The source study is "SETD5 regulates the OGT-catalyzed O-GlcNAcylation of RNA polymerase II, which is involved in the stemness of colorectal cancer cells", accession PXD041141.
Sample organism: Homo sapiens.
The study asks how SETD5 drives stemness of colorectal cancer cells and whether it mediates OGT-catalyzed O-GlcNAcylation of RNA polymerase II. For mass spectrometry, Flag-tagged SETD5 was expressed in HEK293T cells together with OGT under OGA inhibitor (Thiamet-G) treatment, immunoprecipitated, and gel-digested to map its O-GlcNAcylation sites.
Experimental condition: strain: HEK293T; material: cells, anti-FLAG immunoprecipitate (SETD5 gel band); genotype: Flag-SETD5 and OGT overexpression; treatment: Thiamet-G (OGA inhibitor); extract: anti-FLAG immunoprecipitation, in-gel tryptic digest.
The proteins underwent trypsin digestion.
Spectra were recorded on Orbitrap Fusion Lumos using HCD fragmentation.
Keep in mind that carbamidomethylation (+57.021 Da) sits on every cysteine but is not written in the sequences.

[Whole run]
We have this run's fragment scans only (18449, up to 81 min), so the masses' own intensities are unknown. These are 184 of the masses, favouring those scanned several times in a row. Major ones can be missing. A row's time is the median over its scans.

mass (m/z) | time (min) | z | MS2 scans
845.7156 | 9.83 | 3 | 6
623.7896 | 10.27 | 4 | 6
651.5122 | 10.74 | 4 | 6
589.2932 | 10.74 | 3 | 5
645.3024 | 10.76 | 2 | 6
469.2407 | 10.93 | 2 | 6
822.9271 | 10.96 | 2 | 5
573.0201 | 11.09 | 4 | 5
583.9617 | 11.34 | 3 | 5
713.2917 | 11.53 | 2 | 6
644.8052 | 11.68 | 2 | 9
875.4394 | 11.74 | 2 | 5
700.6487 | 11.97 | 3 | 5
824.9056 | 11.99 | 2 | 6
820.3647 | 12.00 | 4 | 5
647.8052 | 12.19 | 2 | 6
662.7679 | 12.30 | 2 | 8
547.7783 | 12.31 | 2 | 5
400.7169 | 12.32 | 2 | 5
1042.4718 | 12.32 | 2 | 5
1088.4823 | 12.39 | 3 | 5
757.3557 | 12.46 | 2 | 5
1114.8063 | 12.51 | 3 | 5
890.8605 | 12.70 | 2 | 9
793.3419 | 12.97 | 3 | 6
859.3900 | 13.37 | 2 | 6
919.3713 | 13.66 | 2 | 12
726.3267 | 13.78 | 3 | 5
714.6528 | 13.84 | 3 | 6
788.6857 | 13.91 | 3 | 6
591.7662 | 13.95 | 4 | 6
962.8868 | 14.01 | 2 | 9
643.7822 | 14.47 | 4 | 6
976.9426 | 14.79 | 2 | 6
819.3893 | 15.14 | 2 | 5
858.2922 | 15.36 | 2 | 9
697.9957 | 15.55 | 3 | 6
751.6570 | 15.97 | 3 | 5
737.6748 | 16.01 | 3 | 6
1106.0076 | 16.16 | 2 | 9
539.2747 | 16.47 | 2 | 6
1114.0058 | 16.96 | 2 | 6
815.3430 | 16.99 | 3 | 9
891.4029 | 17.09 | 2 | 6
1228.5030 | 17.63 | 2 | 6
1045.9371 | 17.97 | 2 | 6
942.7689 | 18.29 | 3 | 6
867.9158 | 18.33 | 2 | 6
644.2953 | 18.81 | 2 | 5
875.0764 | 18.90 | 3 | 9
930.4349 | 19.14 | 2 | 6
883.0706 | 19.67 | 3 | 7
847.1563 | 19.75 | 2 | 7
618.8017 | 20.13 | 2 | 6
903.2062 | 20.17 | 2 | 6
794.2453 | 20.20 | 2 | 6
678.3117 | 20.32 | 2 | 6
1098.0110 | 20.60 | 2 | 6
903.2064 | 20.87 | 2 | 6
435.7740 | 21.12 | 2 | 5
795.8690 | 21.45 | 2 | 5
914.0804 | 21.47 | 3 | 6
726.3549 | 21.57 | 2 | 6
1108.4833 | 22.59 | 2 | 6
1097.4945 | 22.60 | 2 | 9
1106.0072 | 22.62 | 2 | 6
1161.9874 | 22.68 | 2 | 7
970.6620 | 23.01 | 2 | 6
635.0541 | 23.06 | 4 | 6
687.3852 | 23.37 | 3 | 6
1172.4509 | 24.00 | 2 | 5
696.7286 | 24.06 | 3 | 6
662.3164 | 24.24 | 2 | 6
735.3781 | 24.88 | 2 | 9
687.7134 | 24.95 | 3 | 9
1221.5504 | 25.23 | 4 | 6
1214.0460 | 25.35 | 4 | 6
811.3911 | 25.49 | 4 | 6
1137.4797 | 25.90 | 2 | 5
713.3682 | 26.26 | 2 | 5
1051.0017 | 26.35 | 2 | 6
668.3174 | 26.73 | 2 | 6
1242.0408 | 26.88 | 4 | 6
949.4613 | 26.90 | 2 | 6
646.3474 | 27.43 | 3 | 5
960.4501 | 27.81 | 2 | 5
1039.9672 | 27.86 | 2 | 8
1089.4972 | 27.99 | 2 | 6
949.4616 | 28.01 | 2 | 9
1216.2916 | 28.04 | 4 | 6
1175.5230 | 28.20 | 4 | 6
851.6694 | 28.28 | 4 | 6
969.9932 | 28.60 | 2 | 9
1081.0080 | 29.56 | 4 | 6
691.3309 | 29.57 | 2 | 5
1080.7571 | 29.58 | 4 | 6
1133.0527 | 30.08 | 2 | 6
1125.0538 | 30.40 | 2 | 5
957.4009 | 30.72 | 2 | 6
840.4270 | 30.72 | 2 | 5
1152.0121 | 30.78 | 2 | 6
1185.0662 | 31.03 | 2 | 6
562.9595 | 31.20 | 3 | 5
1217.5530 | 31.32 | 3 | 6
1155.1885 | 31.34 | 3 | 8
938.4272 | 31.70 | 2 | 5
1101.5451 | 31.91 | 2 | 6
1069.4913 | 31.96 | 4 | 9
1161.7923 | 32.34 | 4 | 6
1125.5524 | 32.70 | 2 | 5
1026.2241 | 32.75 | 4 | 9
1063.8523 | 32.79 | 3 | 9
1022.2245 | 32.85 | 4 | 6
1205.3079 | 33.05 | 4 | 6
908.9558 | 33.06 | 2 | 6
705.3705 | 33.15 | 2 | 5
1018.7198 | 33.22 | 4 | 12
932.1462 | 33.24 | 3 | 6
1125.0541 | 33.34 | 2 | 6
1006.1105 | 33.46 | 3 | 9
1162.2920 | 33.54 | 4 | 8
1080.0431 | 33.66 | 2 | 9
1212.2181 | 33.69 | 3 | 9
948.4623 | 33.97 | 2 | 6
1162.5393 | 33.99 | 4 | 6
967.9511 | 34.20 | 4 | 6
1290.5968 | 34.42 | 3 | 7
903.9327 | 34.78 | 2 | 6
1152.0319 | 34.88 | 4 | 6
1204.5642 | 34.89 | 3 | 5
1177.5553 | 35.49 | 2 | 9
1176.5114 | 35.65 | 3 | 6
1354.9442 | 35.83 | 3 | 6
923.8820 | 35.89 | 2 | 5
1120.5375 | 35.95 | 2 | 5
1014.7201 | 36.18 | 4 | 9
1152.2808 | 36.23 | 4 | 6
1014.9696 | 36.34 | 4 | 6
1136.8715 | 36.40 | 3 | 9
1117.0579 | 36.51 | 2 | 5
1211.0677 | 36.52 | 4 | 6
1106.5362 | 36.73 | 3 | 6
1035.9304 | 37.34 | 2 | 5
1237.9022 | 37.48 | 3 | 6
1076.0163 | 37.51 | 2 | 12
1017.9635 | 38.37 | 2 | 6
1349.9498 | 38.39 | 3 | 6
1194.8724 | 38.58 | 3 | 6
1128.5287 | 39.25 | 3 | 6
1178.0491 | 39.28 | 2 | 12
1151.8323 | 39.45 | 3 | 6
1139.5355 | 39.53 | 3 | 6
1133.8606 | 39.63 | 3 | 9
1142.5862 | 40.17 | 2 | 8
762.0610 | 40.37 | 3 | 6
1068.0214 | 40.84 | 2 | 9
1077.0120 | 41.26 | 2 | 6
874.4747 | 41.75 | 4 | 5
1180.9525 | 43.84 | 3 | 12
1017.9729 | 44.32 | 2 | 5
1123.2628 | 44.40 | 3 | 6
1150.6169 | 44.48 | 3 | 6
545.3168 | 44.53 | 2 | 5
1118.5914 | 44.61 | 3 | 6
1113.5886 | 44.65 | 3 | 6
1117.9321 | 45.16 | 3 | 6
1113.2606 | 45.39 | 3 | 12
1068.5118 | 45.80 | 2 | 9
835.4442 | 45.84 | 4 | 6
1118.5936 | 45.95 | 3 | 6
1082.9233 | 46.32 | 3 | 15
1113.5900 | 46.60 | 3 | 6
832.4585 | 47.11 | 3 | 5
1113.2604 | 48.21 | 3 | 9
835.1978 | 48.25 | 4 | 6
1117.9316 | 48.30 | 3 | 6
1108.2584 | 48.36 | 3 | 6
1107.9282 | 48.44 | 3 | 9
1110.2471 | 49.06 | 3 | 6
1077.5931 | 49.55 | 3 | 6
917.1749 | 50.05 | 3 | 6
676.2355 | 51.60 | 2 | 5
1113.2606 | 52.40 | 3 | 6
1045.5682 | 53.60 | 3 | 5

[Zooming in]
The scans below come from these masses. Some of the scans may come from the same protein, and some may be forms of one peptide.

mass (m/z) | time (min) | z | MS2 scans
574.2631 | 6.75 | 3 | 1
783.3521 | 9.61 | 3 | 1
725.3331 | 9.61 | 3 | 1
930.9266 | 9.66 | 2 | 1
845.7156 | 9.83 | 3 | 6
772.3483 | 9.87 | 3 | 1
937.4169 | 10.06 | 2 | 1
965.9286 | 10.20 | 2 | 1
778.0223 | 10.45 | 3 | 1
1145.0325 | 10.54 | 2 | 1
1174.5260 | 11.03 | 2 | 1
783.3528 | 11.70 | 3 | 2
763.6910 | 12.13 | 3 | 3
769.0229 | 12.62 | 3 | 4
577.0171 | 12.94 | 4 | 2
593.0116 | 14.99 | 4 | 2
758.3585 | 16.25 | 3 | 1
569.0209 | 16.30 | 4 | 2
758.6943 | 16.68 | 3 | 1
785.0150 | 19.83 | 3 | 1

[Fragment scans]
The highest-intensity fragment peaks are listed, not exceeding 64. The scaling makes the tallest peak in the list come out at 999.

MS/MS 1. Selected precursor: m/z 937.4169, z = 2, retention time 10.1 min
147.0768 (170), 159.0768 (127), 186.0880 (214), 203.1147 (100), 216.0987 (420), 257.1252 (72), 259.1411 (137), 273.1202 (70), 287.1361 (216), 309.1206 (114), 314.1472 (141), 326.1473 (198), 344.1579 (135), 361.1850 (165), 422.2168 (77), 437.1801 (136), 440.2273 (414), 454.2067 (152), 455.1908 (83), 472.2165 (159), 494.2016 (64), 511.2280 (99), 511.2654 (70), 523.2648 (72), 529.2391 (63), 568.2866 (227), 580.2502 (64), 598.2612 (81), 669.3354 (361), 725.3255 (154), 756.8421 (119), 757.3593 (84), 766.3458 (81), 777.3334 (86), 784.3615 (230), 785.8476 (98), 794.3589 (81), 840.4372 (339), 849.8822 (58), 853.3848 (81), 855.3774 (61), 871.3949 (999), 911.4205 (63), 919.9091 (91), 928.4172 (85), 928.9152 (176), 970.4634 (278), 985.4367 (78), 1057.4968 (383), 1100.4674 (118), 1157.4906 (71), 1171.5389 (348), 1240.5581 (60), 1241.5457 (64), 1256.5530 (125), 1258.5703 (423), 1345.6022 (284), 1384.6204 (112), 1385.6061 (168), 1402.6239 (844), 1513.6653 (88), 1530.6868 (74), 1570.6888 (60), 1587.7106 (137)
Leading candidate: SAGAGQGSSNSVSDTGAHGVQ
P(correct): 99%
Protein: Histone-lysine N-methyltransferase SETD5 (SETD5, Q9C0A6)
Peak annotations:
147.0768  y1
159.0768  b2
186.0880  GQ internal
216.0987  b3
257.1252  AGQ internal
259.1411  a4
273.1202  QGS internal
287.1361  b4
314.1472  GAGQ internal
326.1473  b5-H2O
344.1579  b5
422.2168  y4-H2O
440.2273  y4
454.2067  b6-H2O
455.1908  b6-NH3
472.2165  b6
511.2280  b7-H2O
511.2654  y5
529.2391  b7
568.2866  y6
598.2612  b8-H2O
669.3354  y7
756.8421  y16-H2O++
766.3458  y8-H2O
777.3334  b18-H2O++
784.3615  y8
785.8476  y17-NH3++
794.3589  y17++
853.3848  y9-H2O
855.3774  b20-H2O++
871.3949  y9
928.4172  parent-H2O++
928.9152  parent-NH3++
970.4634  y10
985.4367  b12-H2O
1057.4968  y11
1171.5389  y12
1240.5581  y13-H2O
1241.5457  y13-NH3
1258.5703  y13
1345.6022  y14
1384.6204  y15-H2O
1385.6061  y15-NH3
1402.6239  y15
1513.6653  y16-NH3
1530.6868  y16
1570.6888  y17-NH3
1587.7106  y17

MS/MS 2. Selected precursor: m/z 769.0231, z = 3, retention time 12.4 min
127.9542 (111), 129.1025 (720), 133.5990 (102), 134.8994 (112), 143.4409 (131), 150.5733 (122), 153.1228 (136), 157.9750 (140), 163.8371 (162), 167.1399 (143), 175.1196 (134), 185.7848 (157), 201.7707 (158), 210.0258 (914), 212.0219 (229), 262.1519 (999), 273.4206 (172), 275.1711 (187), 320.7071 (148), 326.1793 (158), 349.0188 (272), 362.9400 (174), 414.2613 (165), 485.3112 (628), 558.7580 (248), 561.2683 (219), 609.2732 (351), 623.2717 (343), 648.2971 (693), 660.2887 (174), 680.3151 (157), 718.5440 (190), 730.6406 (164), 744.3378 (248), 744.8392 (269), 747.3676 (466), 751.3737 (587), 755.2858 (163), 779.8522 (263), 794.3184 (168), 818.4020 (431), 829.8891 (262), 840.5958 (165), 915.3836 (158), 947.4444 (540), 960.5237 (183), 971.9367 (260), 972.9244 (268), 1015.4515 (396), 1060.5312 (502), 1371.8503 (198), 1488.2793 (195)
Leading candidate: KFSPSH[+15.9949]SSM[+15.9949]SHLEAVSPSDSR
P(correct): 30%
Could also be: KFSPSHSSM[+15.9949]SH[+15.9949]LEAVSPSDSR, 30%; KFSP[+15.9949]SHSSM[+15.9949]SHLEAVSPSDSR, 10%
Positional isomers that this scan does not fully resolve.
Protein: Histone-lysine N-methyltransferase SETD5 (SETD5, Q9C0A6), if the peptide is right
Peak annotations for the first candidate:
175.1196  y1
262.1519  y2
561.2683  y5
623.2717  b11++
648.2971  y6
744.3378  b13++
744.8392  b13++ isotope
747.3676  y7
779.8522  b14++
818.4020  y8
947.4444  y9
971.9367  y18++
1015.4515  y19++
1060.5312  y10

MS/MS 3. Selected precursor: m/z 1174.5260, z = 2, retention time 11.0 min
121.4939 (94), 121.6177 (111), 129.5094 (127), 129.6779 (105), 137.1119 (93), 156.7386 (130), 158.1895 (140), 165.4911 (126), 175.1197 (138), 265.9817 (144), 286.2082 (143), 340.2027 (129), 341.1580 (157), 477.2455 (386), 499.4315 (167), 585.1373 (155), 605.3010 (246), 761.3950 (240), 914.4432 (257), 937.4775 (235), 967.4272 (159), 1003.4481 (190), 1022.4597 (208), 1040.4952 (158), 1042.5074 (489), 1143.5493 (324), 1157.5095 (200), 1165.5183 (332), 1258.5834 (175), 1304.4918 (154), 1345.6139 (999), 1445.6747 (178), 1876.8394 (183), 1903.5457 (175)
Leading candidate: SAGAGQGSSNSVSDTGAH[+15.9949]GVQGSSAR
P(correct): 40%
Protein: Histone-lysine N-methyltransferase SETD5 (SETD5, Q9C0A6), if the peptide is right
Peak annotations:
175.1197  y1
477.2455  y5
605.3010  y6
761.3950  y8
914.4432  y9
1003.4481  b12
1022.4597  y22-H2O++
1042.5074  y11
1143.5493  y12
1165.5183  parent-H2O++
1258.5834  y13
1345.6139  y14
1876.8394  y20

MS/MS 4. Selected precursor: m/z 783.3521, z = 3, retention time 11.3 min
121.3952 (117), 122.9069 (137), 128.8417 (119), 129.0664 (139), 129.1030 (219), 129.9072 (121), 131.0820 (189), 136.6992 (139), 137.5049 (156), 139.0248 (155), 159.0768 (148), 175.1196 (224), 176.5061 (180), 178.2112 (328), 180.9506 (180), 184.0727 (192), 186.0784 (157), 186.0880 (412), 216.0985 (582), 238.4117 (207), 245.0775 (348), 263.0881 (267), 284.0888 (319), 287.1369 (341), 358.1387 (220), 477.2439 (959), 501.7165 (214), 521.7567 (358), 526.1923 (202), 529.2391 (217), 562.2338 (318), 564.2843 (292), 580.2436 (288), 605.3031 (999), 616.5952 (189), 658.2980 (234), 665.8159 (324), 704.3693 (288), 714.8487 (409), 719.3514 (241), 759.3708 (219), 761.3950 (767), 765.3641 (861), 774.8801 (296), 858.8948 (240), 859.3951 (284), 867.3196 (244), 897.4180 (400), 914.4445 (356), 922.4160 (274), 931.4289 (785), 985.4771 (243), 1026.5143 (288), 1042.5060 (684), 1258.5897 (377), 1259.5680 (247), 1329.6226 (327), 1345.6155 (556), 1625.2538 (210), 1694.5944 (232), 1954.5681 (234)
Against scan 1, this peptide measures about 474.22 Da heavier. Shared peaks include scan 1's b2, b3, b4 and b7. Shifted by that mass: that scan's y4 to 914.4445 (y9 here), y5 to 985.4771 (y10 here), y6 to 1042.5060 (y11 here), y8 to 1258.5897 (y13 here), y9 to 1345.6155 (y14 here).
Leading candidate: SAGAGQGSSNSVSDTGAH[+15.9949]GVQGSSAR
P(correct): 90%
Protein: Histone-lysine N-methyltransferase SETD5 (SETD5, Q9C0A6)
Peak annotations:
131.0820  a2
159.0768  b2
175.1196  y1
186.0880  GAG internal
216.0985  b3
287.1369  b4
477.2439  y5
521.7567  y11++
529.2391  b7
605.3031  y6
704.3693  y7
761.3950  y8
897.4180  y9-NH3
914.4445  y9
985.4771  y10
1042.5060  y11
1258.5897  y13
1345.6155  y14

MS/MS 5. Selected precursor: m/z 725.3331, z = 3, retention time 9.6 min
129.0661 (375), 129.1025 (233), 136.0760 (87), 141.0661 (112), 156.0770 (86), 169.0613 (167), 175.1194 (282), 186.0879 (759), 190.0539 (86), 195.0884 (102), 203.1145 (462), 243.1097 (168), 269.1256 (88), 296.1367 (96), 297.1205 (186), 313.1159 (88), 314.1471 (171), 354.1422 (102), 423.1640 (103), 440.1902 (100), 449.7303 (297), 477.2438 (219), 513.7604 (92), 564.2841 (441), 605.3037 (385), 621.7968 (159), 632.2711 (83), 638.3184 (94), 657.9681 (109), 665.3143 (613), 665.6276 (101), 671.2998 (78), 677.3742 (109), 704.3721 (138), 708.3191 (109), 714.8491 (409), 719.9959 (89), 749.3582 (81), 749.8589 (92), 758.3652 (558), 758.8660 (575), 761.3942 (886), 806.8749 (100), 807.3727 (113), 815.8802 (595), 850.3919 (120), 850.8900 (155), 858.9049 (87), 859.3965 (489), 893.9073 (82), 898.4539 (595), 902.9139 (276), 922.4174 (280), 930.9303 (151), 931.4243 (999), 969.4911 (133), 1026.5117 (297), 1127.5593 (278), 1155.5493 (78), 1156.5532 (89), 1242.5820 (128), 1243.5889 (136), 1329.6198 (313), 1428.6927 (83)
Compared with scan 4, the neutral mass is about 174.06 Da lighter. The peaks in common include that scan's y1, y5, y6, y7 and y8.
Leading candidate: GAGQGSSNSVSDTGAHGVQGSSAR
P(correct): 99%
Protein: Histone-lysine N-methyltransferase SETD5 (SETD5, Q9C0A6)
Peak annotations:
129.0661  b2
175.1194  y1
186.0879  b3
195.0884  HG internal
243.1097  GQG internal
296.1367  b4-H2O
297.1205  b4-NH3
314.1471  b4
354.1422  b5-NH3
440.1902  b6-H2O
449.7303  y9++
477.2438  y5
513.7604  y11++
564.2841  y12++
605.3037  y6
621.7968  y13++
665.3143  y14++
704.3721  y7
714.8491  y15++
749.3582  y16-H2O++
749.8589  y16-NH3++
758.3652  y16++
758.8660  y16++ isotope
761.3942  y8
806.8749  y17-NH3++
807.3727  y17-NH3++ isotope
850.3919  y18-NH3++
850.8900  y18-NH3++ isotope
858.9049  y18++
893.9073  y19-NH3++
898.4539  y9
922.4174  y20-NH3++
930.9303  y20++
969.4911  y10
1026.5117  y11
1127.5593  y12
1242.5820  y13
1243.5889  y13 isotope
1329.6198  y14
1428.6927  y15

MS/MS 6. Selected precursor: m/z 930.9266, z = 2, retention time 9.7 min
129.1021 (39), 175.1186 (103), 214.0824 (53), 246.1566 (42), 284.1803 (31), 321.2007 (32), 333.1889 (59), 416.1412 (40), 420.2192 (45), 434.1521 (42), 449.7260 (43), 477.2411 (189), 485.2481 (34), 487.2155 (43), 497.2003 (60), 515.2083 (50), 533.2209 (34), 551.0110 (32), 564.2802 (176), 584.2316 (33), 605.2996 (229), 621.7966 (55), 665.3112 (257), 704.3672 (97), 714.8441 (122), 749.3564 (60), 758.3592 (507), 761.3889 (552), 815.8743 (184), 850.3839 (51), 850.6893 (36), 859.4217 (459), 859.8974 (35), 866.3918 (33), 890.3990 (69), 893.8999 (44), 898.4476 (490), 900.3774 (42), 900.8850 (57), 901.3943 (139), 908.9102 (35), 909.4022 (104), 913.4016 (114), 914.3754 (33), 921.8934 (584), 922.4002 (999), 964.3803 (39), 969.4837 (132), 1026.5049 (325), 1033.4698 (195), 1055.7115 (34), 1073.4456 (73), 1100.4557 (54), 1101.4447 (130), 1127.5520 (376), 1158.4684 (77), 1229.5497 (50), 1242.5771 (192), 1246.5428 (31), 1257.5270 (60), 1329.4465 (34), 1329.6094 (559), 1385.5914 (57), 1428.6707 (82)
Relative to scan 5, this peptide measures about 313.14 Da lighter. Recurring here: scan 5's y12++, y13, y13++, y14, y14++, y15, y15++ and y16++.
Leading candidate: GSSNSVSDTGAHGVQGSSAR
P(correct): 99%
Protein: Histone-lysine N-methyltransferase SETD5 (SETD5, Q9C0A6)
Peak annotations:
175.1186  y1
214.0824  b3-H2O
246.1566  y2
333.1889  y3
416.1412  b5-NH3
420.2192  y4
477.2411  y5
485.2481  y10++
515.2083  b6-NH3
564.2802  y12++
605.2996  y6
621.7966  y13++
665.3112  y14++
704.3672  y7
714.8441  y15++
749.3564  y16-H2O++
758.3592  y16++
761.3889  y8
850.3839  y18-NH3++
893.8999  y19-NH3++
898.4476  y9
969.4837  y10
1026.5049  y11
1100.4557  b12
1127.5520  y12
1242.5771  y13
1329.6094  y14
1428.6707  y15

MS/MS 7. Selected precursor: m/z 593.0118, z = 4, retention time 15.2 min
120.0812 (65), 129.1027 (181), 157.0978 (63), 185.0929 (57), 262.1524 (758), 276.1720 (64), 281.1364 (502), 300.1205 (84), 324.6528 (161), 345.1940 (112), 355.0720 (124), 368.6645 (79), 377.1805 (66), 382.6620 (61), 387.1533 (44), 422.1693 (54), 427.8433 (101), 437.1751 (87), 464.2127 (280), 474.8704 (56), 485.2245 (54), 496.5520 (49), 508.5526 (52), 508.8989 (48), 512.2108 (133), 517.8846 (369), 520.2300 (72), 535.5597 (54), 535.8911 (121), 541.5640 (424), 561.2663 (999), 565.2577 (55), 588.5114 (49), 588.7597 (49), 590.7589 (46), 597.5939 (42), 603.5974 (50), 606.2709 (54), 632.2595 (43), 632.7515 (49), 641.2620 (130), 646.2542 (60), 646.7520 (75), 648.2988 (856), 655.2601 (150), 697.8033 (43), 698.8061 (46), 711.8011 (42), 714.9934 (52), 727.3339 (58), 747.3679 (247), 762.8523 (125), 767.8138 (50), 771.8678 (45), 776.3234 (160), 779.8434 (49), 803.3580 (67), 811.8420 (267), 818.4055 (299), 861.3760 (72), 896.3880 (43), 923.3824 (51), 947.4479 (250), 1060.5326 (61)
Leading candidate: KFS[+79.9663]PSHSSM[+15.9949]SHLEAVSPSDSR
P(correct): 80%
Could also be: KFSPS[+79.9663]HSSM[+15.9949]SHLEAVSPSDSR, 5%; KFS[+79.9663]PSHSSMSH[+15.9949]LEAVSPSDSR, 5%
Positional isomers that this scan does not fully resolve.
Protein: Histone-lysine N-methyltransferase SETD5 (SETD5, Q9C0A6)
Peak annotations for the first candidate:
120.0812  F immonium
157.0978  PS-CO internal
185.0929  PS internal
262.1524  y2
276.1720  b2
281.1364  y5++
300.1205  PSD internal
324.6528  y6++
345.1940  b3-H3PO4
377.1805  y3
382.6620  b6++
387.1533  SPSD internal
437.1751  b11+++
464.2127  y4
474.8704  b12+++
517.8846  b13+++
541.5640  b14+++
561.2663  y5
588.5114  parent-H2O++++
588.7597  parent-NH3++++
603.5974  b16+++
606.2709  b11-H3PO4++
646.2542  b11-H2O++
646.7520  b11-NH3++
648.2988  y6
655.2601  b11++
711.8011  b12++
727.3339  b13-H3PO4++
747.3679  y7
762.8523  b14-H3PO4++
767.8138  b13-NH3++
776.3234  b13++
811.8420  b14++
818.4055  y8
861.3760  b15++
947.4479  y9
1060.5326  y10

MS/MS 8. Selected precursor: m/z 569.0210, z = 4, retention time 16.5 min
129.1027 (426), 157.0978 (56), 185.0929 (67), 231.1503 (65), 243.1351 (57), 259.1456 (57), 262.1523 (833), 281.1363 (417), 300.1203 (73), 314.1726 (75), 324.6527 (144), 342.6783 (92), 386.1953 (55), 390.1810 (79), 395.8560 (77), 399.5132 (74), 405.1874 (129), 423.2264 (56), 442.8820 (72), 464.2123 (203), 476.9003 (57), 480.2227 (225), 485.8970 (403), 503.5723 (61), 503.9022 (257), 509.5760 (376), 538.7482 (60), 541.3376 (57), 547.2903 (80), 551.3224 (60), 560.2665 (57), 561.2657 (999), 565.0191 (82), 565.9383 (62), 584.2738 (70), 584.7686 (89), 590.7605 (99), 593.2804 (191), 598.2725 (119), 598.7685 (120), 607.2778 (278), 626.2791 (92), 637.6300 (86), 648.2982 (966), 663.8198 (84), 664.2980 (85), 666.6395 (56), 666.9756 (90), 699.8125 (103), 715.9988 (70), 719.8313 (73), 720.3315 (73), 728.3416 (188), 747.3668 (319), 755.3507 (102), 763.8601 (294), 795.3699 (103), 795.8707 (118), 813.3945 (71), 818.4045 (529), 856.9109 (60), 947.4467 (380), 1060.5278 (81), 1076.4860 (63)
Leading candidate: KFSPSHSSMSHLEAVSPSDSR
P(correct): 99%
Protein: Histone-lysine N-methyltransferase SETD5 (SETD5, Q9C0A6)
Peak annotations:
157.0978  SP-CO internal
185.0929  SP internal
243.1351  LE internal
259.1456  b2-NH3
262.1523  y2
281.1363  y5++
300.1203  PSD internal
314.1726  LEA internal
324.6527  y6++
342.6783  b6++
386.1953  b7++
405.1874  b11+++
442.8820  b12+++
464.2123  y4
485.8970  b13+++
509.5760  b14+++
538.7482  b10++
547.2903  b5
561.2657  y5
598.2725  b11-H2O++
598.7685  b11-NH3++
607.2778  b11++
637.6300  y18+++
648.2982  y6
663.8198  b12++
666.6395  y19+++
666.9756  y19+++ isotope
719.8313  b13-NH3++
720.3315  b13-NH3++ isotope
728.3416  b13++
747.3668  y7
755.3507  b14-NH3++
763.8601  b14++
795.3699  y15++
795.8707  y15++ isotope
813.3945  b15++
818.4045  y8
856.9109  b16++
947.4467  y9
1060.5278  y10
1076.4860  b10

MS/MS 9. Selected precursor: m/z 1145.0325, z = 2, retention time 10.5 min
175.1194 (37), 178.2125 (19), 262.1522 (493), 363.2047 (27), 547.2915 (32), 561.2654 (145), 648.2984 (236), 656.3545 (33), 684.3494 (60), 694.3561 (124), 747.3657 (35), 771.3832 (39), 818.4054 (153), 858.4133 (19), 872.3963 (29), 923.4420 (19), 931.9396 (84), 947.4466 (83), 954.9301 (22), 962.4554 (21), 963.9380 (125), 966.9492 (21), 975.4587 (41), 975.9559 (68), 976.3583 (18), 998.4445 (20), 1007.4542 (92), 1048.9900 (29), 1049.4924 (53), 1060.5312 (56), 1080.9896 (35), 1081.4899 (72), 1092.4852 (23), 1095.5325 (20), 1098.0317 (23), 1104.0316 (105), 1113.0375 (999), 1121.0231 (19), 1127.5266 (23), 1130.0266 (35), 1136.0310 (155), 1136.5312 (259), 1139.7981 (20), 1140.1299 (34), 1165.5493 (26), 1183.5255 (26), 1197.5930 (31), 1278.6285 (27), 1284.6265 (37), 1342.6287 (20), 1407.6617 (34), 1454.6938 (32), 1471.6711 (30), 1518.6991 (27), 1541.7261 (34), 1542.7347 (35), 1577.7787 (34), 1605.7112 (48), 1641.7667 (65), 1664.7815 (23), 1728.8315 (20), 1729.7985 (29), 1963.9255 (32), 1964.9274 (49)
Compared with scan 8, this peptide measures about 16.00 Da heavier. Shared peaks include scan 8's b5, y2, y5, y6, y7, y8, y9 and y10. Moved by the same mass: scan 8's b10 to 1092.4852.
Leading candidate: KFSPSHSSM[+15.9949]SHLEAVSPSDSR
P(correct): 99%
Protein: Histone-lysine N-methyltransferase SETD5 (SETD5, Q9C0A6)
Peak annotations:
175.1194  y1
262.1522  y2
363.2047  b3
547.2915  b5
561.2654  y5
648.2984  y6
656.3545  a6
684.3494  b6
747.3657  y7
771.3832  b7
818.4054  y8
858.4133  b8
931.9396  y18-CH4SO++
947.4466  y9
954.9301  y18-H2O++
963.9380  y18++
975.4587  y19-CH4SO++
975.9559  y19-CH4SO++ isotope
998.4445  y19-H2O++
1007.4542  y19++
1048.9900  y20-CH4SO++
1049.4924  y20-CH4SO++ isotope
1060.5312  y10
1080.9896  y20++
1081.4899  y20++ isotope
1092.4852  b10
1113.0375  parent-CH4SO++
1136.0310  parent-H2O++
1136.5312  parent-NH3++
1165.5493  b11-CH4SO
1197.5930  y11
1278.6285  b12-CH4SO
1284.6265  y12
1342.6287  b12
1454.6938  y14-CH4SO
1471.6711  b13
1518.6991  y14
1541.7261  y15-CH4SO
1542.7347  y15-CH4SO isotope
1577.7787  b15-CH4SO
1605.7112  y15
1641.7667  b15
1963.9255  b19-CH4SO
1964.9274  b19-CH4SO isotope

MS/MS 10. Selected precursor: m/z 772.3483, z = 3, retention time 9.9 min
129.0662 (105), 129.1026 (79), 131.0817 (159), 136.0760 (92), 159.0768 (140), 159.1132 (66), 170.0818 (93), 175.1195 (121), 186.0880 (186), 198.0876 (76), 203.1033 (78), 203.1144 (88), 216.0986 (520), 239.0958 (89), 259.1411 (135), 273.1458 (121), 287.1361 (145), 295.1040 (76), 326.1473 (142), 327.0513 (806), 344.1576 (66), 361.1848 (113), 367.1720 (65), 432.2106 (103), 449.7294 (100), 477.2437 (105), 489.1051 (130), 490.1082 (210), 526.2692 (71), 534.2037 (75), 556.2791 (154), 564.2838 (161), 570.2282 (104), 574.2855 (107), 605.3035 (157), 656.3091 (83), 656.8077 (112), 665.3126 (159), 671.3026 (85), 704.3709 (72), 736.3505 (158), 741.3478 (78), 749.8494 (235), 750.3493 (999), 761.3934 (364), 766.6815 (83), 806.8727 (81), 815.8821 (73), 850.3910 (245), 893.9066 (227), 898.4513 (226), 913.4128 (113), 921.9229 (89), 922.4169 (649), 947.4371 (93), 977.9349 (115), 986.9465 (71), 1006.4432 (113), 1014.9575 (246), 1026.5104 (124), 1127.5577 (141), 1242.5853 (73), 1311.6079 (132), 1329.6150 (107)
Compared with scan 4, this peptide measures about 33.01 Da lighter. Shared peaks include scan 4's b2, b3, b4, y1, y5, y6, y7 and y8.
Leading candidate: SAGAGQGSSN[-17.0265]SVSDTGAHGVQGSSAR
P(correct): 55%
Protein: Histone-lysine N-methyltransferase SETD5 (SETD5, Q9C0A6), if the peptide is right
Peak annotations:
129.0662  AG internal
131.0817  a2
159.0768  b2
175.1195  y1
186.0880  GQ internal
198.0876  b3-H2O
216.0986  b3
259.1411  a4
287.1361  b4
326.1473  b5-H2O
344.1576  b5
367.1720  TGAH internal
449.7294  y9++
477.2437  y5
564.2838  y12++
605.3035  y6
656.3091  y14-H2O++
656.8077  y14-H2O++ isotope
665.3126  y14++
704.3709  y7
749.8494  y16-NH3++
761.3934  y8
806.8727  y17++
850.3910  y18++
893.9066  y19++
898.4513  y9
913.4128  y20-H2O++
922.4169  y20++
977.9349  y21-NH3++
1006.4432  y22-NH3++
1014.9575  y22++
1026.5104  y11
1127.5577  y12
1242.5853  y13
1311.6079  y14-H2O
1329.6150  y14

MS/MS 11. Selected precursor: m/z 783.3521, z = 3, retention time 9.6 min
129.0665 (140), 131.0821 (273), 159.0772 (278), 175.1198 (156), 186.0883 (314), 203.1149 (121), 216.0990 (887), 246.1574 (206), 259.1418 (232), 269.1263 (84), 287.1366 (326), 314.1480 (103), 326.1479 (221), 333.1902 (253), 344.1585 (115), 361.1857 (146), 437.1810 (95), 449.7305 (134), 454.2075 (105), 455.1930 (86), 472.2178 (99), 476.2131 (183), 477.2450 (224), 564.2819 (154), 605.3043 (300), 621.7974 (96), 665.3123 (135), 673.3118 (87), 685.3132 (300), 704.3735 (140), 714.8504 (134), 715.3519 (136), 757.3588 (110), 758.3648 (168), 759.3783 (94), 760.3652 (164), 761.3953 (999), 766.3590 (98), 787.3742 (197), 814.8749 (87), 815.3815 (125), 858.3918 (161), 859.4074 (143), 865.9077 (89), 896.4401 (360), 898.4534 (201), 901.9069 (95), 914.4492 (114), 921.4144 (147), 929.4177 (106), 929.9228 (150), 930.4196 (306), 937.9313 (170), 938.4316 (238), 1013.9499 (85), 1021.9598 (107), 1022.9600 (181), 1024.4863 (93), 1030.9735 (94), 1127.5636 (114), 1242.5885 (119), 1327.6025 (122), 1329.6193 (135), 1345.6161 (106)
Leading candidate: no peptide assigned

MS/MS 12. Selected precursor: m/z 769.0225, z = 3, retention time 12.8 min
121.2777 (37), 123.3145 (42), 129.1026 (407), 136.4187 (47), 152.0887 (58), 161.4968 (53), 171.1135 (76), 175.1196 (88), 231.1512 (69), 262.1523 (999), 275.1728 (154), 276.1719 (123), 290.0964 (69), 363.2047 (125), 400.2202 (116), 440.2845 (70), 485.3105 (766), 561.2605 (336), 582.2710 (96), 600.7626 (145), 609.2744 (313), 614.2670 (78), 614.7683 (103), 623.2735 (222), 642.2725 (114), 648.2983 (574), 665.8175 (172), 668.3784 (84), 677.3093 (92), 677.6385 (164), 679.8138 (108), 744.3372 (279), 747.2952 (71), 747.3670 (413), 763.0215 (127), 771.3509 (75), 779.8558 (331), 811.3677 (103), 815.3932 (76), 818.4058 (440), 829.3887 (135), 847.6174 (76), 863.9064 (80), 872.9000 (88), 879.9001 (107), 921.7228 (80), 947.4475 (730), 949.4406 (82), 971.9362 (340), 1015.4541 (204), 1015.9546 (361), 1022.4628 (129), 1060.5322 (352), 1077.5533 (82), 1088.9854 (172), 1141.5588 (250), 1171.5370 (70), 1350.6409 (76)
Against scan 9, this peptide measures about 16.00 Da heavier. Recurring here: scan 9's y1, y2, y5, y6, y7, y8, y9 and y10. Moved by the same mass, divided by the ion's charge: scan 9's y18++ to 971.9362, y19++ to 1015.4541, y20++ to 1088.9854.
Leading candidate: KFSPSHSSM[+15.9949]SH[+15.9949]LEAVSPSDSR
P(correct): 60%
Could also be: KFSPSH[+15.9949]SSM[+15.9949]SHLEAVSPSDSR, 10%
Positional isomers that this scan does not fully resolve.
Protein: Histone-lysine N-methyltransferase SETD5 (SETD5, Q9C0A6), if the peptide is right
Peak annotations for the first candidate:
171.1135  AV internal
175.1196  y1
262.1523  y2
276.1719  b2
363.2047  b3
561.2605  y5
614.2670  b11-H2O++
614.7683  b11-H2O++ isotope
623.2735  b11++
648.2983  y6
677.3093  y19+++
677.6385  y19+++ isotope
679.8138  b12++
744.3372  b13++
747.3670  y7
763.0215  parent-H2O+++
779.8558  b14++
811.3677  y15++
818.4058  y8
829.3887  b15++
863.9064  b16-H2O++
872.9000  b16++
879.9001  y16++
947.4475  y9
971.9362  y18++
1015.4541  y19++
1015.9546  y19++ isotope
1022.4628  b19++
1060.5322  y10
1088.9854  y20++

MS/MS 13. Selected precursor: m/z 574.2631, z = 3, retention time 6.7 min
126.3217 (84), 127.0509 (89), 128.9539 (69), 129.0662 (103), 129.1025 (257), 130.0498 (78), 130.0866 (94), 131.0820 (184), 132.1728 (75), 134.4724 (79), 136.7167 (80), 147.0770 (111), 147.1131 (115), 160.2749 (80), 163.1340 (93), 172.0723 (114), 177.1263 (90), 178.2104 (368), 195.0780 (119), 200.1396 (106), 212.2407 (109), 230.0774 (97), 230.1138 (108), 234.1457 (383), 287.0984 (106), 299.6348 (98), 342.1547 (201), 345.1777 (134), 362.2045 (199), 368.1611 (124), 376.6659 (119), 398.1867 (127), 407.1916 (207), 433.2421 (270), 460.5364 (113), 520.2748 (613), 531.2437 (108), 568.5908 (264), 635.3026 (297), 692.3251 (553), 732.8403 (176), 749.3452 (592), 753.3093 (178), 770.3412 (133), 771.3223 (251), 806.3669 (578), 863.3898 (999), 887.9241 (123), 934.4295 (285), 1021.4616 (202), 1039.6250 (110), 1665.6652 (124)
Leading candidate: QEAKENSAGGGGDSAQSK
P(correct): 99%
Protein: Histone-lysine N-methyltransferase SETD5 (SETD5, Q9C0A6)
Peak annotations:
129.0662  AG internal
129.1025  y1-H2O
130.0866  y1-NH3
147.1131  y1
172.0723  GGG internal
200.1396  AK internal
230.0774  GGD internal
230.1138  a2
234.1457  y2
287.0984  GGGD internal
342.1547  b6-NH3++
345.1777  y3-NH3
362.2045  y3
433.2421  y4
520.2748  y5
568.5908  parent-NH3+++
635.3026  y6
692.3251  y7
749.3452  y8
770.3412  b7-NH3
806.3669  y9
863.3898  y10
934.4295  y11
1021.4616  y12

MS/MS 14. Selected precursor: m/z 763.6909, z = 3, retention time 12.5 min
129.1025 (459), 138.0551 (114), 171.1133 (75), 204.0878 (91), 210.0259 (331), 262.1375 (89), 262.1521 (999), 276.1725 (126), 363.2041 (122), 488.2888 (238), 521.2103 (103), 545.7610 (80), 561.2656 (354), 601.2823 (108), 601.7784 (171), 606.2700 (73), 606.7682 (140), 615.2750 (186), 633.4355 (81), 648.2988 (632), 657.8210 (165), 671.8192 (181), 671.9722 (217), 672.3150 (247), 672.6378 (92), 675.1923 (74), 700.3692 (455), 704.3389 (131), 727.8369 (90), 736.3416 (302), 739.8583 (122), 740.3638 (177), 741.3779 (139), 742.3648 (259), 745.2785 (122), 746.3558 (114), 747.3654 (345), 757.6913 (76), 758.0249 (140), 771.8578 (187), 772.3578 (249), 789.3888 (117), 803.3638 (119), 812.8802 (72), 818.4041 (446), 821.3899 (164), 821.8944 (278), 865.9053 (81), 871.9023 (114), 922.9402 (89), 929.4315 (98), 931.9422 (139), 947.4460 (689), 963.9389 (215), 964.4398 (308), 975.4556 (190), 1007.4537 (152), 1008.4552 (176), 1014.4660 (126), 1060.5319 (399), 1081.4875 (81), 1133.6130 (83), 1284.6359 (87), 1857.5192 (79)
Same neutral mass as scan 9, at another charge, but 2 min later. Shared peaks include that scan's y6, y7, y8, y9, y10, y12, y18++ and y19++.
Leading candidate: KFSPSHSSM[+15.9949]SHLEAVSPSDSR
P(correct): 99%
Protein: Histone-lysine N-methyltransferase SETD5 (SETD5, Q9C0A6)
Peak annotations:
171.1133  AV internal
262.1521  y2
276.1725  b2
363.2041  b3
561.2656  y5
606.2700  b11-H2O++
615.2750  b11++
648.2988  y6
671.8192  b12++
671.9722  y19+++
672.3150  b12++ isotope
736.3416  b13++
742.3648  parent-CH4SO+++
747.3654  y7
757.6913  parent-H2O+++
758.0249  parent-NH3+++
771.8578  b14++
772.3578  b14++ isotope
803.3638  y15++
812.8802  b15-NH3++
818.4041  y8
821.3899  b15++
821.8944  b15++ isotope
871.9023  y16++
929.4315  y9-H2O
931.9422  y18-CH4SO++
947.4460  y9
963.9389  y18++
964.4398  y18++ isotope
975.4556  y19-CH4SO++
1007.4537  y19++
1014.4660  b19++
1060.5319  y10
1284.6359  y12

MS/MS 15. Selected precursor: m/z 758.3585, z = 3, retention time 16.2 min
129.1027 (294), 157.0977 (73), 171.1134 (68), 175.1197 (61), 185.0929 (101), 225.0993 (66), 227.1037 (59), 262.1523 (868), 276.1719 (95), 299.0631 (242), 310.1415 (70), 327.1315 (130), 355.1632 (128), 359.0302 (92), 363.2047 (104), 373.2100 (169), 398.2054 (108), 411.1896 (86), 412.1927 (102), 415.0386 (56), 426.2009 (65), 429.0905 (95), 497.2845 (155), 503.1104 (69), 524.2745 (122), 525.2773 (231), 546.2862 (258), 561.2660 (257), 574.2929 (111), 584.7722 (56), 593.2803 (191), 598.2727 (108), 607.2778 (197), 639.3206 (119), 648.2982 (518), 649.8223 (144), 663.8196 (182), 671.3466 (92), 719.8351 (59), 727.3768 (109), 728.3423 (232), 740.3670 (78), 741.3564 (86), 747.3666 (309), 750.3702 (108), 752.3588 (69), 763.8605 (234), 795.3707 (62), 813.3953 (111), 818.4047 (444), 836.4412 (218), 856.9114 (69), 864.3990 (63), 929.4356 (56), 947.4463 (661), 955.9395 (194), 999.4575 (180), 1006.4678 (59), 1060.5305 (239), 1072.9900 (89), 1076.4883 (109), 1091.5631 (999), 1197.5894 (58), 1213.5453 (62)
Same neutral mass as scan 8, in a different charge state and at about the same time. The peaks in common include scan 8's y2, y5, y6, y7, y8, y9, y10 and y15++.
Leading candidate: KFSPSHSSMSHLEAVSPSDSR
P(correct): 99%
Protein: Histone-lysine N-methyltransferase SETD5 (SETD5, Q9C0A6)
Peak annotations:
157.0977  SP-CO internal
171.1134  AV internal
175.1197  y1
185.0929  SP internal
225.0993  SH internal
262.1523  y2
276.1719  b2
363.2047  b3
561.2660  y5
598.2727  b11-H2O++
607.2778  b11++
648.2982  y6
663.8196  b12++
719.8351  b13-NH3++
728.3423  b13++
747.3666  y7
752.3588  parent-H2O+++
763.8605  b14++
795.3707  y15++
813.3953  b15++
818.4047  y8
856.9114  b16++
929.4356  y9-H2O
947.4463  y9
955.9395  y18++
999.4575  y19++
1006.4678  b19++
1060.5305  y10
1072.9900  y20++
1076.4883  b10
1197.5894  y11
1213.5453  b11

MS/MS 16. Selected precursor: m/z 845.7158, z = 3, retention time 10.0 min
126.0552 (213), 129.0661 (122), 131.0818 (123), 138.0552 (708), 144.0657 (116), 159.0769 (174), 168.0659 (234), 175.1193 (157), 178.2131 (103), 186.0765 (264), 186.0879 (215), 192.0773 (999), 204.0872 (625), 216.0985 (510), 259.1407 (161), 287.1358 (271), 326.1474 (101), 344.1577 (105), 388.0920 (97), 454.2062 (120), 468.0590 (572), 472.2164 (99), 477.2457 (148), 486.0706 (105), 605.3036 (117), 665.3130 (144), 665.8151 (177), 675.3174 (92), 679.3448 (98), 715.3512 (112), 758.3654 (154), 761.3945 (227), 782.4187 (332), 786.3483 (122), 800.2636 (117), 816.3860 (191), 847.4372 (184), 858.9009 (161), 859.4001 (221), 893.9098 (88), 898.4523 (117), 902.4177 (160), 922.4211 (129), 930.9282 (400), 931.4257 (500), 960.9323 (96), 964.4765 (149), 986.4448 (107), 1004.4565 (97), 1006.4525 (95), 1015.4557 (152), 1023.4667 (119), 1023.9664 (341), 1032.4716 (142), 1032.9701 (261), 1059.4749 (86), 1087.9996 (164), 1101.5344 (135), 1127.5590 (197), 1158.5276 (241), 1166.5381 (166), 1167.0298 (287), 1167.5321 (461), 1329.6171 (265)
Leading candidate: SAGAGQGSSNSVSDTGAHGVQGSSAR and O-linked sugar of composition HexNAc1 (+203.079 Da), position not fixed by the fragments
P(correct): 90%
Protein: Histone-lysine N-methyltransferase SETD5 (SETD5, Q9C0A6)
Peak annotations:
129.0661  AG internal
131.0818  a2
138.0552  HexNAc fragment oxonium
144.0657  HexNAc fragment oxonium
159.0769  b2
168.0659  HexNAc-2H2O oxonium
175.1193  y1
186.0765  HexNAc-H2O oxonium
186.0879  GQ internal
204.0872  HexNAc oxonium
216.0985  b3
259.1407  a4
287.1358  b4
326.1474  b5-H2O
344.1577  b5
454.2062  b6-H2O
472.2164  b6
477.2457  y5
605.3036  y6
665.3130  y14++
665.8151  y14++ isotope
758.3654  y16++
761.3945  y8
858.9009  y18++
859.4001  y18++ isotope
893.9098  y19-NH3++
898.4523  y9
902.4177  y19++
922.4211  y20-NH3++
930.9282  y20++
931.4257  y20++ isotope
986.4448  y21-NH3++
1023.4667  y22++
1127.5590  y12
1166.5381  Y0++
1167.0298  Y0++ isotope
1167.5321  Y0++ 2nd isotope
1329.6171  y14

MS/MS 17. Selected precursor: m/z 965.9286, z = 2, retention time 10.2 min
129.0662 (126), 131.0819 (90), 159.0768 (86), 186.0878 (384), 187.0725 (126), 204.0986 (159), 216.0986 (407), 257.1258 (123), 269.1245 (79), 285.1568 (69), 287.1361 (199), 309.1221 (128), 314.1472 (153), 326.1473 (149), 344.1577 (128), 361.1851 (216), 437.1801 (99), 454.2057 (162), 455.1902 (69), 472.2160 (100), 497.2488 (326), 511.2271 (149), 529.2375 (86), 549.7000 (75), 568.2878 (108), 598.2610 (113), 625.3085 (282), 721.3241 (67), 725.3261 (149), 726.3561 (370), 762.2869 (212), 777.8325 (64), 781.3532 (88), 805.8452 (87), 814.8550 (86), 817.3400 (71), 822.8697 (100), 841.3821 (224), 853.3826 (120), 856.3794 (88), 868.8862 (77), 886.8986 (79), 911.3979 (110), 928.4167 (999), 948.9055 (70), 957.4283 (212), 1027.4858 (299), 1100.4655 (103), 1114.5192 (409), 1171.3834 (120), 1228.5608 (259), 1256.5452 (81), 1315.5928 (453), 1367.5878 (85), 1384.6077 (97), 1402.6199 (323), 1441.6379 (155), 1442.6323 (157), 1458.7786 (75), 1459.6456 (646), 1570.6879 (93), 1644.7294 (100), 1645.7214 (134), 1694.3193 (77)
Relative to scan 1, the neutral mass is about 57.02 Da heavier. Recurring here: scan 1's b2, b3, b4, b5, b6 and b7. Shifted by that mass: scan 1's y1 to 204.0986 (y2 here), y4 to 497.2488 (y5 here), y5 to 568.2878 (y6 here), y6 to 625.3085 (y7 here), y7 to 726.3561 (y8 here).
Leading candidate: SAGAGQGSSNSVSDTGAHGVQG
P(correct): 99%
Protein: Histone-lysine N-methyltransferase SETD5 (SETD5, Q9C0A6)
Peak annotations:
129.0662  AG internal
131.0819  a2
159.0768  b2
186.0878  y2-H2O
187.0725  y2-NH3
204.0986  y2
216.0986  b3
257.1258  AGQ internal
269.1245  b4-H2O
285.1568  y3-H2O
287.1361  b4
314.1472  GAGQ internal
326.1473  b5-H2O
344.1577  b5
454.2057  b6-H2O
455.1902  b6-NH3
472.2160  b6
497.2488  y5
511.2271  b7-H2O
529.2375  b7
568.2878  y6
598.2610  b8-H2O
625.3085  y7
721.3241  y16-H2O++
726.3561  y8
777.8325  b18-NH3++
805.8452  b19-H2O++
814.8550  b19++
817.3400  b10
822.8697  y18++
841.3821  y9
886.8986  y20++
911.3979  y10-NH3
928.4167  y10
1027.4858  y11
1114.5192  y12
1228.5608  y13
1315.5928  y14
1384.6077  y15-H2O
1402.6199  y15
1441.6379  y16-H2O
1442.6323  y16-NH3
1459.6456  y16
1570.6879  y17-NH3
1644.7294  y18
1645.7214  y18 isotope

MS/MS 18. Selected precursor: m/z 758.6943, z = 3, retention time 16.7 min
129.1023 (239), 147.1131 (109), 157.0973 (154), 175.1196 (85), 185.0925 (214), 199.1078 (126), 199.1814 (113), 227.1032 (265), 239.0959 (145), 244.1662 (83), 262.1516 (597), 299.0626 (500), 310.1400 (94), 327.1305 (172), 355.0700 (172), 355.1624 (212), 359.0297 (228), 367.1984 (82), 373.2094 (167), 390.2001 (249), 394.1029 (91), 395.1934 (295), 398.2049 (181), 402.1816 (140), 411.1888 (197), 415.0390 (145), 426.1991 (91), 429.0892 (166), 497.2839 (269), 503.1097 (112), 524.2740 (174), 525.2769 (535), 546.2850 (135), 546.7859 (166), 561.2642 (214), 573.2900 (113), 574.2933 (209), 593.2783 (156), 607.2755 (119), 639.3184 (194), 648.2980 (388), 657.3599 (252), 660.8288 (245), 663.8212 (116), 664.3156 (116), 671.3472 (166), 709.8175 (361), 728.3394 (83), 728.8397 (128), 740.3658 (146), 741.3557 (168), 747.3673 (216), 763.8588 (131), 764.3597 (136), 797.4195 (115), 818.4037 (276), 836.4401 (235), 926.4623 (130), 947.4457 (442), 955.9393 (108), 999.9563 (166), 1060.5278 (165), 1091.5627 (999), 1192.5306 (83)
Leading candidate: KFSPSHSSMSHLEAVSPSDSR at M+1
P(correct): 90%
Protein: Histone-lysine N-methyltransferase SETD5 (SETD5, Q9C0A6)
Peak annotations:
175.1196  y1
262.1516  y2
561.2642  y5
607.2755  b11++
648.2980  y6
663.8212  b12++
728.3394  b13++
728.8397  b13++ isotope
747.3673  y7
763.8588  b14++
764.3597  b14++ isotope
818.4037  y8
947.4457  y9
955.9393  y18++
1060.5278  y10

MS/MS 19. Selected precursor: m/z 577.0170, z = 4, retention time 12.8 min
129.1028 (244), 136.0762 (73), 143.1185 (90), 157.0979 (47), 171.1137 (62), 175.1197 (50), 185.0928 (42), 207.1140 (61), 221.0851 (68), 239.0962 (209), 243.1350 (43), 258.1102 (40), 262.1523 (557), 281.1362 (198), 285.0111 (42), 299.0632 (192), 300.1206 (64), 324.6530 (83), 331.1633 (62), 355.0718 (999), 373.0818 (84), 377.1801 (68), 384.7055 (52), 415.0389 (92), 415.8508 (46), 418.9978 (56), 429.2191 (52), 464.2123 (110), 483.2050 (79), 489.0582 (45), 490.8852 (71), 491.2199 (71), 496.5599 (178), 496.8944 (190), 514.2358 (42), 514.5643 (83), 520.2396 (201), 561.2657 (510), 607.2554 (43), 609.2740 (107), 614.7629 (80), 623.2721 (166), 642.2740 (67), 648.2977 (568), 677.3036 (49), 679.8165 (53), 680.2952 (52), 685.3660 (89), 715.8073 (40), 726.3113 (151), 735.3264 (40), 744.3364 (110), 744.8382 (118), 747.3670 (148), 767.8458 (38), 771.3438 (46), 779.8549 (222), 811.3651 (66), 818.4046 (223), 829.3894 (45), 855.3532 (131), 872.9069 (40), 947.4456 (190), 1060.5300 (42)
Relative to scan 8, this peptide measures about 31.98 Da heavier. Shared peaks include that scan's y5, y5++, y6, y6++, y7, y8, y9 and y10. Shifted by that mass, divided by the ion's charge: scan 8's b11++ to 623.2721, b11+++ to 415.8508, b12++ to 679.8165, b13++ to 744.3364, b13+++ to 496.5599.
Leading candidate: KFSPSHSSM[+31.9898]SHLEAVSPSDSR
P(correct): 85%
Protein: Histone-lysine N-methyltransferase SETD5 (SETD5, Q9C0A6)
Peak annotations:
143.1185  AV-CO internal
157.0979  SP-CO internal
171.1137  AV internal
175.1197  y1
185.0928  SP internal
243.1350  LE internal
262.1523  y2
281.1362  y5++
300.1206  PSD internal
324.6530  y6++
377.1801  y3
415.8508  b11+++
464.2123  y4
496.5599  b13+++
496.8944  b13+++ isotope
520.2396  b14+++
561.2657  y5
614.7629  b11-NH3++
623.2721  b11++
648.2977  y6
677.3036  y19+++
679.8165  b12++
735.3264  b13-H2O++
744.3364  b13++
744.8382  b13++ isotope
747.3670  y7
767.8458  y14++
771.3438  b14-NH3++
779.8549  b14++
811.3651  y15++
818.4046  y8
829.3894  b15++
872.9069  b16++
947.4456  y9
1060.5300  y10

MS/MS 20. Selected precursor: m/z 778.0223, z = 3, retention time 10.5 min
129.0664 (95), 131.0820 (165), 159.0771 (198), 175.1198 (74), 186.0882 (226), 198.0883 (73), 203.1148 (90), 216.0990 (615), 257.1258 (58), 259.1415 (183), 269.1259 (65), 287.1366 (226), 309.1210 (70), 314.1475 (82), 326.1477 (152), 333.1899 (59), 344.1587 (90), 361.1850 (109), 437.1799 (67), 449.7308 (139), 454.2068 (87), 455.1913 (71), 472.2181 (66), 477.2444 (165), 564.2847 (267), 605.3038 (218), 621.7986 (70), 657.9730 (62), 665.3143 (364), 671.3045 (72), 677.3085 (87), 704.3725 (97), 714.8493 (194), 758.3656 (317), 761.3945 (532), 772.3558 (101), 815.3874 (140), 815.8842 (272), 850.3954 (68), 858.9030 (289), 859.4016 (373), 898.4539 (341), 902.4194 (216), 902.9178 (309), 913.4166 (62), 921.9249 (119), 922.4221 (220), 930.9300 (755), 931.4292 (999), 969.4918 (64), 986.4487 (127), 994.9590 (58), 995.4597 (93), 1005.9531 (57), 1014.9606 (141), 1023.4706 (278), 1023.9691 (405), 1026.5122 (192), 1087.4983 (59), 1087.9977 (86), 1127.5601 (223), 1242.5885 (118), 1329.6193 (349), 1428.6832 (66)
Compared with scan 4, the neutral mass is about 15.99 Da lighter. The peaks in common include scan 4's b2, b3, b4, y1, y5, y6, y7 and y8. Moved by the same mass: scan 4's y9 to 898.4539, y10 to 969.4918, y11 to 1026.5122, y13 to 1242.5885, y14 to 1329.6193.
Leading candidate: SAGAGQGSSNSVSDTGAHGVQGSSAR
P(correct): 99%
Protein: Histone-lysine N-methyltransferase SETD5 (SETD5, Q9C0A6)
Peak annotations:
129.0664  AG internal
131.0820  a2
159.0771  b2
175.1198  y1
186.0882  GQ internal
198.0883  b3-H2O
216.0990  b3
257.1258  AGQ internal
259.1415  a4
269.1259  b4-H2O
287.1366  b4
314.1475  GAGQ internal
326.1477  b5-H2O
333.1899  y3
344.1587  b5
449.7308  y9++
454.2068  b6-H2O
455.1913  b6-NH3
472.2181  b6
477.2444  y5
564.2847  y12++
605.3038  y6
621.7986  y13++
665.3143  y14++
704.3725  y7
714.8493  y15++
758.3656  y16++
761.3945  y8
772.3558  parent-NH3+++
815.3874  y17++
815.8842  y17++ isotope
850.3954  y18-NH3++
858.9030  y18++
859.4016  y18++ isotope
898.4539  y9
902.4194  y19++
902.9178  y19++ isotope
921.9249  y20-H2O++
922.4221  y20-NH3++
930.9300  y20++
931.4292  y20++ isotope
969.4918  y10
986.4487  y21-NH3++
994.9590  y21++
995.4597  y21++ isotope
1014.9606  y22-NH3++
1023.4706  y22++
1023.9691  y22++ isotope
1026.5122  y11
1087.4983  y24++
1087.9977  y24++ isotope
1127.5601  y12
1242.5885  y13
1329.6193  y14
1428.6832  y15

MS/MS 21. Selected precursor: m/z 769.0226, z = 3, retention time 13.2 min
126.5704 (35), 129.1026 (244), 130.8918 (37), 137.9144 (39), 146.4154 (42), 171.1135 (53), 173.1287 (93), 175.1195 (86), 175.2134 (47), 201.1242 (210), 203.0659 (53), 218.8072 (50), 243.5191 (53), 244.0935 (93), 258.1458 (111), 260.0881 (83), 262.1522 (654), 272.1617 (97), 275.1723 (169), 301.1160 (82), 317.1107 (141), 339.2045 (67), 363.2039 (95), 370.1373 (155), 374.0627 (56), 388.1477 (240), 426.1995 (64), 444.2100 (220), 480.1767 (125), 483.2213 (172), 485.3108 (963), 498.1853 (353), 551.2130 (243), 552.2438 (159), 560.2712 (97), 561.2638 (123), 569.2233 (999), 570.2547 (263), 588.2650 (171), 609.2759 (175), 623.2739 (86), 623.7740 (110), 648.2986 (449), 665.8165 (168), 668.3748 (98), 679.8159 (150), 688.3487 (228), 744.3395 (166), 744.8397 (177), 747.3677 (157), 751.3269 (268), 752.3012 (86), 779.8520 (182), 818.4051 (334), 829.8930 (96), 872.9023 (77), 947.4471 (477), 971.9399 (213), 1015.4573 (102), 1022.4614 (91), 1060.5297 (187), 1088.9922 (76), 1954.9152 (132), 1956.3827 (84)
Leading candidate: KFSPSHSSM[+15.9949]SH[+15.9949]LEAVSPSDSR
P(correct): 30%
Could also be: KFSPSH[+15.9949]SSM[+15.9949]SHLEAVSPSDSR, 30%; KFSP[+15.9949]SHSSM[+15.9949]SHLEAVSPSDSR, 10%
Positional isomers that this scan does not fully resolve.
Protein: Histone-lysine N-methyltransferase SETD5 (SETD5, Q9C0A6), if the peptide is right
Peak annotations for the first candidate:
175.1195  y1
258.1458  AVS internal
262.1522  y2
363.2039  b3
483.2213  SH[+15.9949]LE internal
561.2638  y5
623.2739  b11++
623.7740  b11++ isotope
648.2986  y6
679.8159  b12++
744.3395  b13++
744.8397  b13++ isotope
747.3677  y7
779.8520  b14++
818.4051  y8
872.9023  b16++
947.4471  y9
971.9399  y18++
1015.4573  y19++
1022.4614  b19++
1060.5297  y10
1088.9922  y20++

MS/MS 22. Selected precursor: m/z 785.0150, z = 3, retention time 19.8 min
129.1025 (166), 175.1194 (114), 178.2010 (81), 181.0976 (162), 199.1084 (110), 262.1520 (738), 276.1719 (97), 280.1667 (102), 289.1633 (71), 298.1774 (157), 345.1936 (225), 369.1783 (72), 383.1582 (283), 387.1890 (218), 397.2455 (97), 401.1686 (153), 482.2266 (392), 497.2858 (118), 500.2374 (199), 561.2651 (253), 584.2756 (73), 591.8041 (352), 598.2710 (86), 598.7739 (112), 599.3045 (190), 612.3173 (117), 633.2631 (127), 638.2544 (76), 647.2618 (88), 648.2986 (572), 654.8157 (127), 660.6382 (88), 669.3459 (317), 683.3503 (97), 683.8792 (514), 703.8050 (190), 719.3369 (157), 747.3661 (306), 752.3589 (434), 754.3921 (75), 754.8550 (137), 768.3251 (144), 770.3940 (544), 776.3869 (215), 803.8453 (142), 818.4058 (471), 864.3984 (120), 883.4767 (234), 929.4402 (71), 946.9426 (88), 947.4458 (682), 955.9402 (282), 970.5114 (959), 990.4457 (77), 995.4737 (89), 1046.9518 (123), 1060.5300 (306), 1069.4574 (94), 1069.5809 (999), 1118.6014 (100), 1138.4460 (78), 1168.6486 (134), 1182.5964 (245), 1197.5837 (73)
Against scan 8, this peptide measures about 79.97 Da heavier. Shared peaks include scan 8's y2, y5, y6, y7, y8, y9 and y10. Moved by the same mass, divided by the ion's charge: that scan's b11++ to 647.2618, b12++ to 703.8050, b13++ to 768.3251, b14++ to 803.8453.
Leading candidate: KFS[+79.9663]PSHSSMSHLEAVSPSDSR
P(correct): 90%
Protein: Histone-lysine N-methyltransferase SETD5 (SETD5, Q9C0A6)
Peak annotations:
175.1194  y1
262.1520  y2
276.1719  b2
345.1936  b3-H3PO4
387.1890  EAVS internal
561.2651  y5
598.2710  b11-H3PO4++
598.7739  b11-H3PO4++ isotope
599.3045  y11++
638.2544  b11-H2O++
647.2618  b11++
648.2986  y6
654.8157  b12-H3PO4++
703.8050  b12++
719.3369  b13-H3PO4++
747.3661  y7
752.3589  parent-H3PO4+++
754.8550  b14-H3PO4++
768.3251  b13++
803.8453  b14++
818.4058  y8
929.4402  y9-H2O
946.9426  y18-H2O++
947.4458  y9
955.9402  y18++
990.4457  y19-H3PO4++
1060.5300  y10
1138.4460  b10-H2O
1197.5837  y11

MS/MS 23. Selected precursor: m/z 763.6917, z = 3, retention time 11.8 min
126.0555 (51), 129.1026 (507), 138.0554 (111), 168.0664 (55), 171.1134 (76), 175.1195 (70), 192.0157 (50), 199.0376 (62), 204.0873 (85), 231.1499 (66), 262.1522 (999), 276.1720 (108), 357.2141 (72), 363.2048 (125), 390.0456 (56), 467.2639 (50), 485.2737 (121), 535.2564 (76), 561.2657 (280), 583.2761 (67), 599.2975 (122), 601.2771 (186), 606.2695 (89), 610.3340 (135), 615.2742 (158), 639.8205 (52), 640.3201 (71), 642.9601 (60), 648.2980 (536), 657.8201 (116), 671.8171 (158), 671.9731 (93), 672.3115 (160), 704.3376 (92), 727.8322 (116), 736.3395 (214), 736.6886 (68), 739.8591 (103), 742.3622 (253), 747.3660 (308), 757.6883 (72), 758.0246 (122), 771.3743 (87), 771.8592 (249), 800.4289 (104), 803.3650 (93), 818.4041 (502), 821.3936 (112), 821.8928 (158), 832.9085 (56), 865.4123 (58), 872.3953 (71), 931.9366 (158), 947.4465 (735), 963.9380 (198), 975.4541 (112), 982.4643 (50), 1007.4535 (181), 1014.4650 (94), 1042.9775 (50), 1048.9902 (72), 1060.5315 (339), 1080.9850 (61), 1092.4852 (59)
The same precursor as scan 14. Shared peaks include that scan's y7, y8, y9, y10, y15++, y18++, y19++ and y19+++.
Leading candidate: KFSPSHSSM[+15.9949]SHLEAVSPSDSR
P(correct): 99%
Protein: Histone-lysine N-methyltransferase SETD5 (SETD5, Q9C0A6)
Peak annotations:
171.1134  AV internal
175.1195  y1
262.1522  y2
276.1720  b2
363.2048  b3
561.2657  y5
599.2975  y11++
606.2695  b11-H2O++
615.2742  b11++
642.9601  y18+++
648.2980  y6
671.8171  b12++
671.9731  y19+++
672.3115  y19+++ isotope
727.8322  b13-NH3++
736.3395  b13++
742.3622  parent-CH4SO+++
747.3660  y7
757.6883  parent-H2O+++
758.0246  parent-NH3+++
771.3743  b7
771.8592  b14++
803.3650  y15++
818.4041  y8
821.3936  b15++
821.8928  b15++ isotope
931.9366  y18-CH4SO++
947.4465  y9
963.9380  y18++
975.4541  y19-CH4SO++
1007.4535  y19++
1014.4650  b19++
1048.9902  y20-CH4SO++
1060.5315  y10
1080.9850  y20++
1092.4852  b10

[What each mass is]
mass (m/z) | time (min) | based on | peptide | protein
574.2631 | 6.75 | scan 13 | QEAKENSAGGGGDSAQSK | SETD5
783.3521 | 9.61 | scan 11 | unassigned | -
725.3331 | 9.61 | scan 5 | GAGQGSSNSVSDTGAHGVQGSSAR | SETD5
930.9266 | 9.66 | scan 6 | GSSNSVSDTGAHGVQGSSAR | SETD5
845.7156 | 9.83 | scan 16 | SAGAGQGSSNSVSDTGAHGVQGSSAR, carrying O-linked sugar of composition HexNAc1 (+203.079 Da) at an undetermined site | SETD5
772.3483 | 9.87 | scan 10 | SAGAGQGSSN[-17.0265]SVSDTGAHGVQGSSAR (uncertain) | SETD5, if the peptide is right
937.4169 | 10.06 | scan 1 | SAGAGQGSSNSVSDTGAHGVQ | SETD5
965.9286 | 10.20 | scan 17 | SAGAGQGSSNSVSDTGAHGVQG | SETD5
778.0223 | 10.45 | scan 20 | SAGAGQGSSNSVSDTGAHGVQGSSAR | SETD5
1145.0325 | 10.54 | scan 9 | KFSPSHSSM[+15.9949]SHLEAVSPSDSR | SETD5
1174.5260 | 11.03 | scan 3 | SAGAGQGSSNSVSDTGAH[+15.9949]GVQGSSAR (only a guess) | SETD5, if the peptide is right
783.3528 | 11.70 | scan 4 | SAGAGQGSSNSVSDTGAH[+15.9949]GVQGSSAR | SETD5
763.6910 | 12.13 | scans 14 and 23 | KFSPSHSSM[+15.9949]SHLEAVSPSDSR | SETD5
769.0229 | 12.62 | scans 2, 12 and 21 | KFSPSHSSM[+15.9949]SH[+15.9949]LEAVSPSDSR (uncertain) | SETD5, if the peptide is right
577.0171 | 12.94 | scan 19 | KFSPSHSSM[+31.9898]SHLEAVSPSDSR | SETD5
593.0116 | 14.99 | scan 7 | KFS[+79.9663]PSHSSM[+15.9949]SHLEAVSPSDSR (site uncertain) | SETD5
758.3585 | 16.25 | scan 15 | KFSPSHSSMSHLEAVSPSDSR | SETD5
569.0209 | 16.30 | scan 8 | KFSPSHSSMSHLEAVSPSDSR | SETD5
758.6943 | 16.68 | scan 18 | KFSPSHSSMSHLEAVSPSDSR at M+1 | SETD5
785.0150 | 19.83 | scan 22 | KFS[+79.9663]PSHSSMSHLEAVSPSDSR | SETD5

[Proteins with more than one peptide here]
- Scans 1, 4, 5, 6, 7, 8, 9, 13, 14, 15, 16, 17, 18, 19, 20, 22 and 23: 7 peptides of Histone-lysine N-methyltransferase SETD5 (SETD5, Q9C0A6). These scans cover residues 1076-1093, 1096-1121 and 1129-1149 of its 1442 residues. Scans 2, 3, 10, 12 and 21 may belong here too.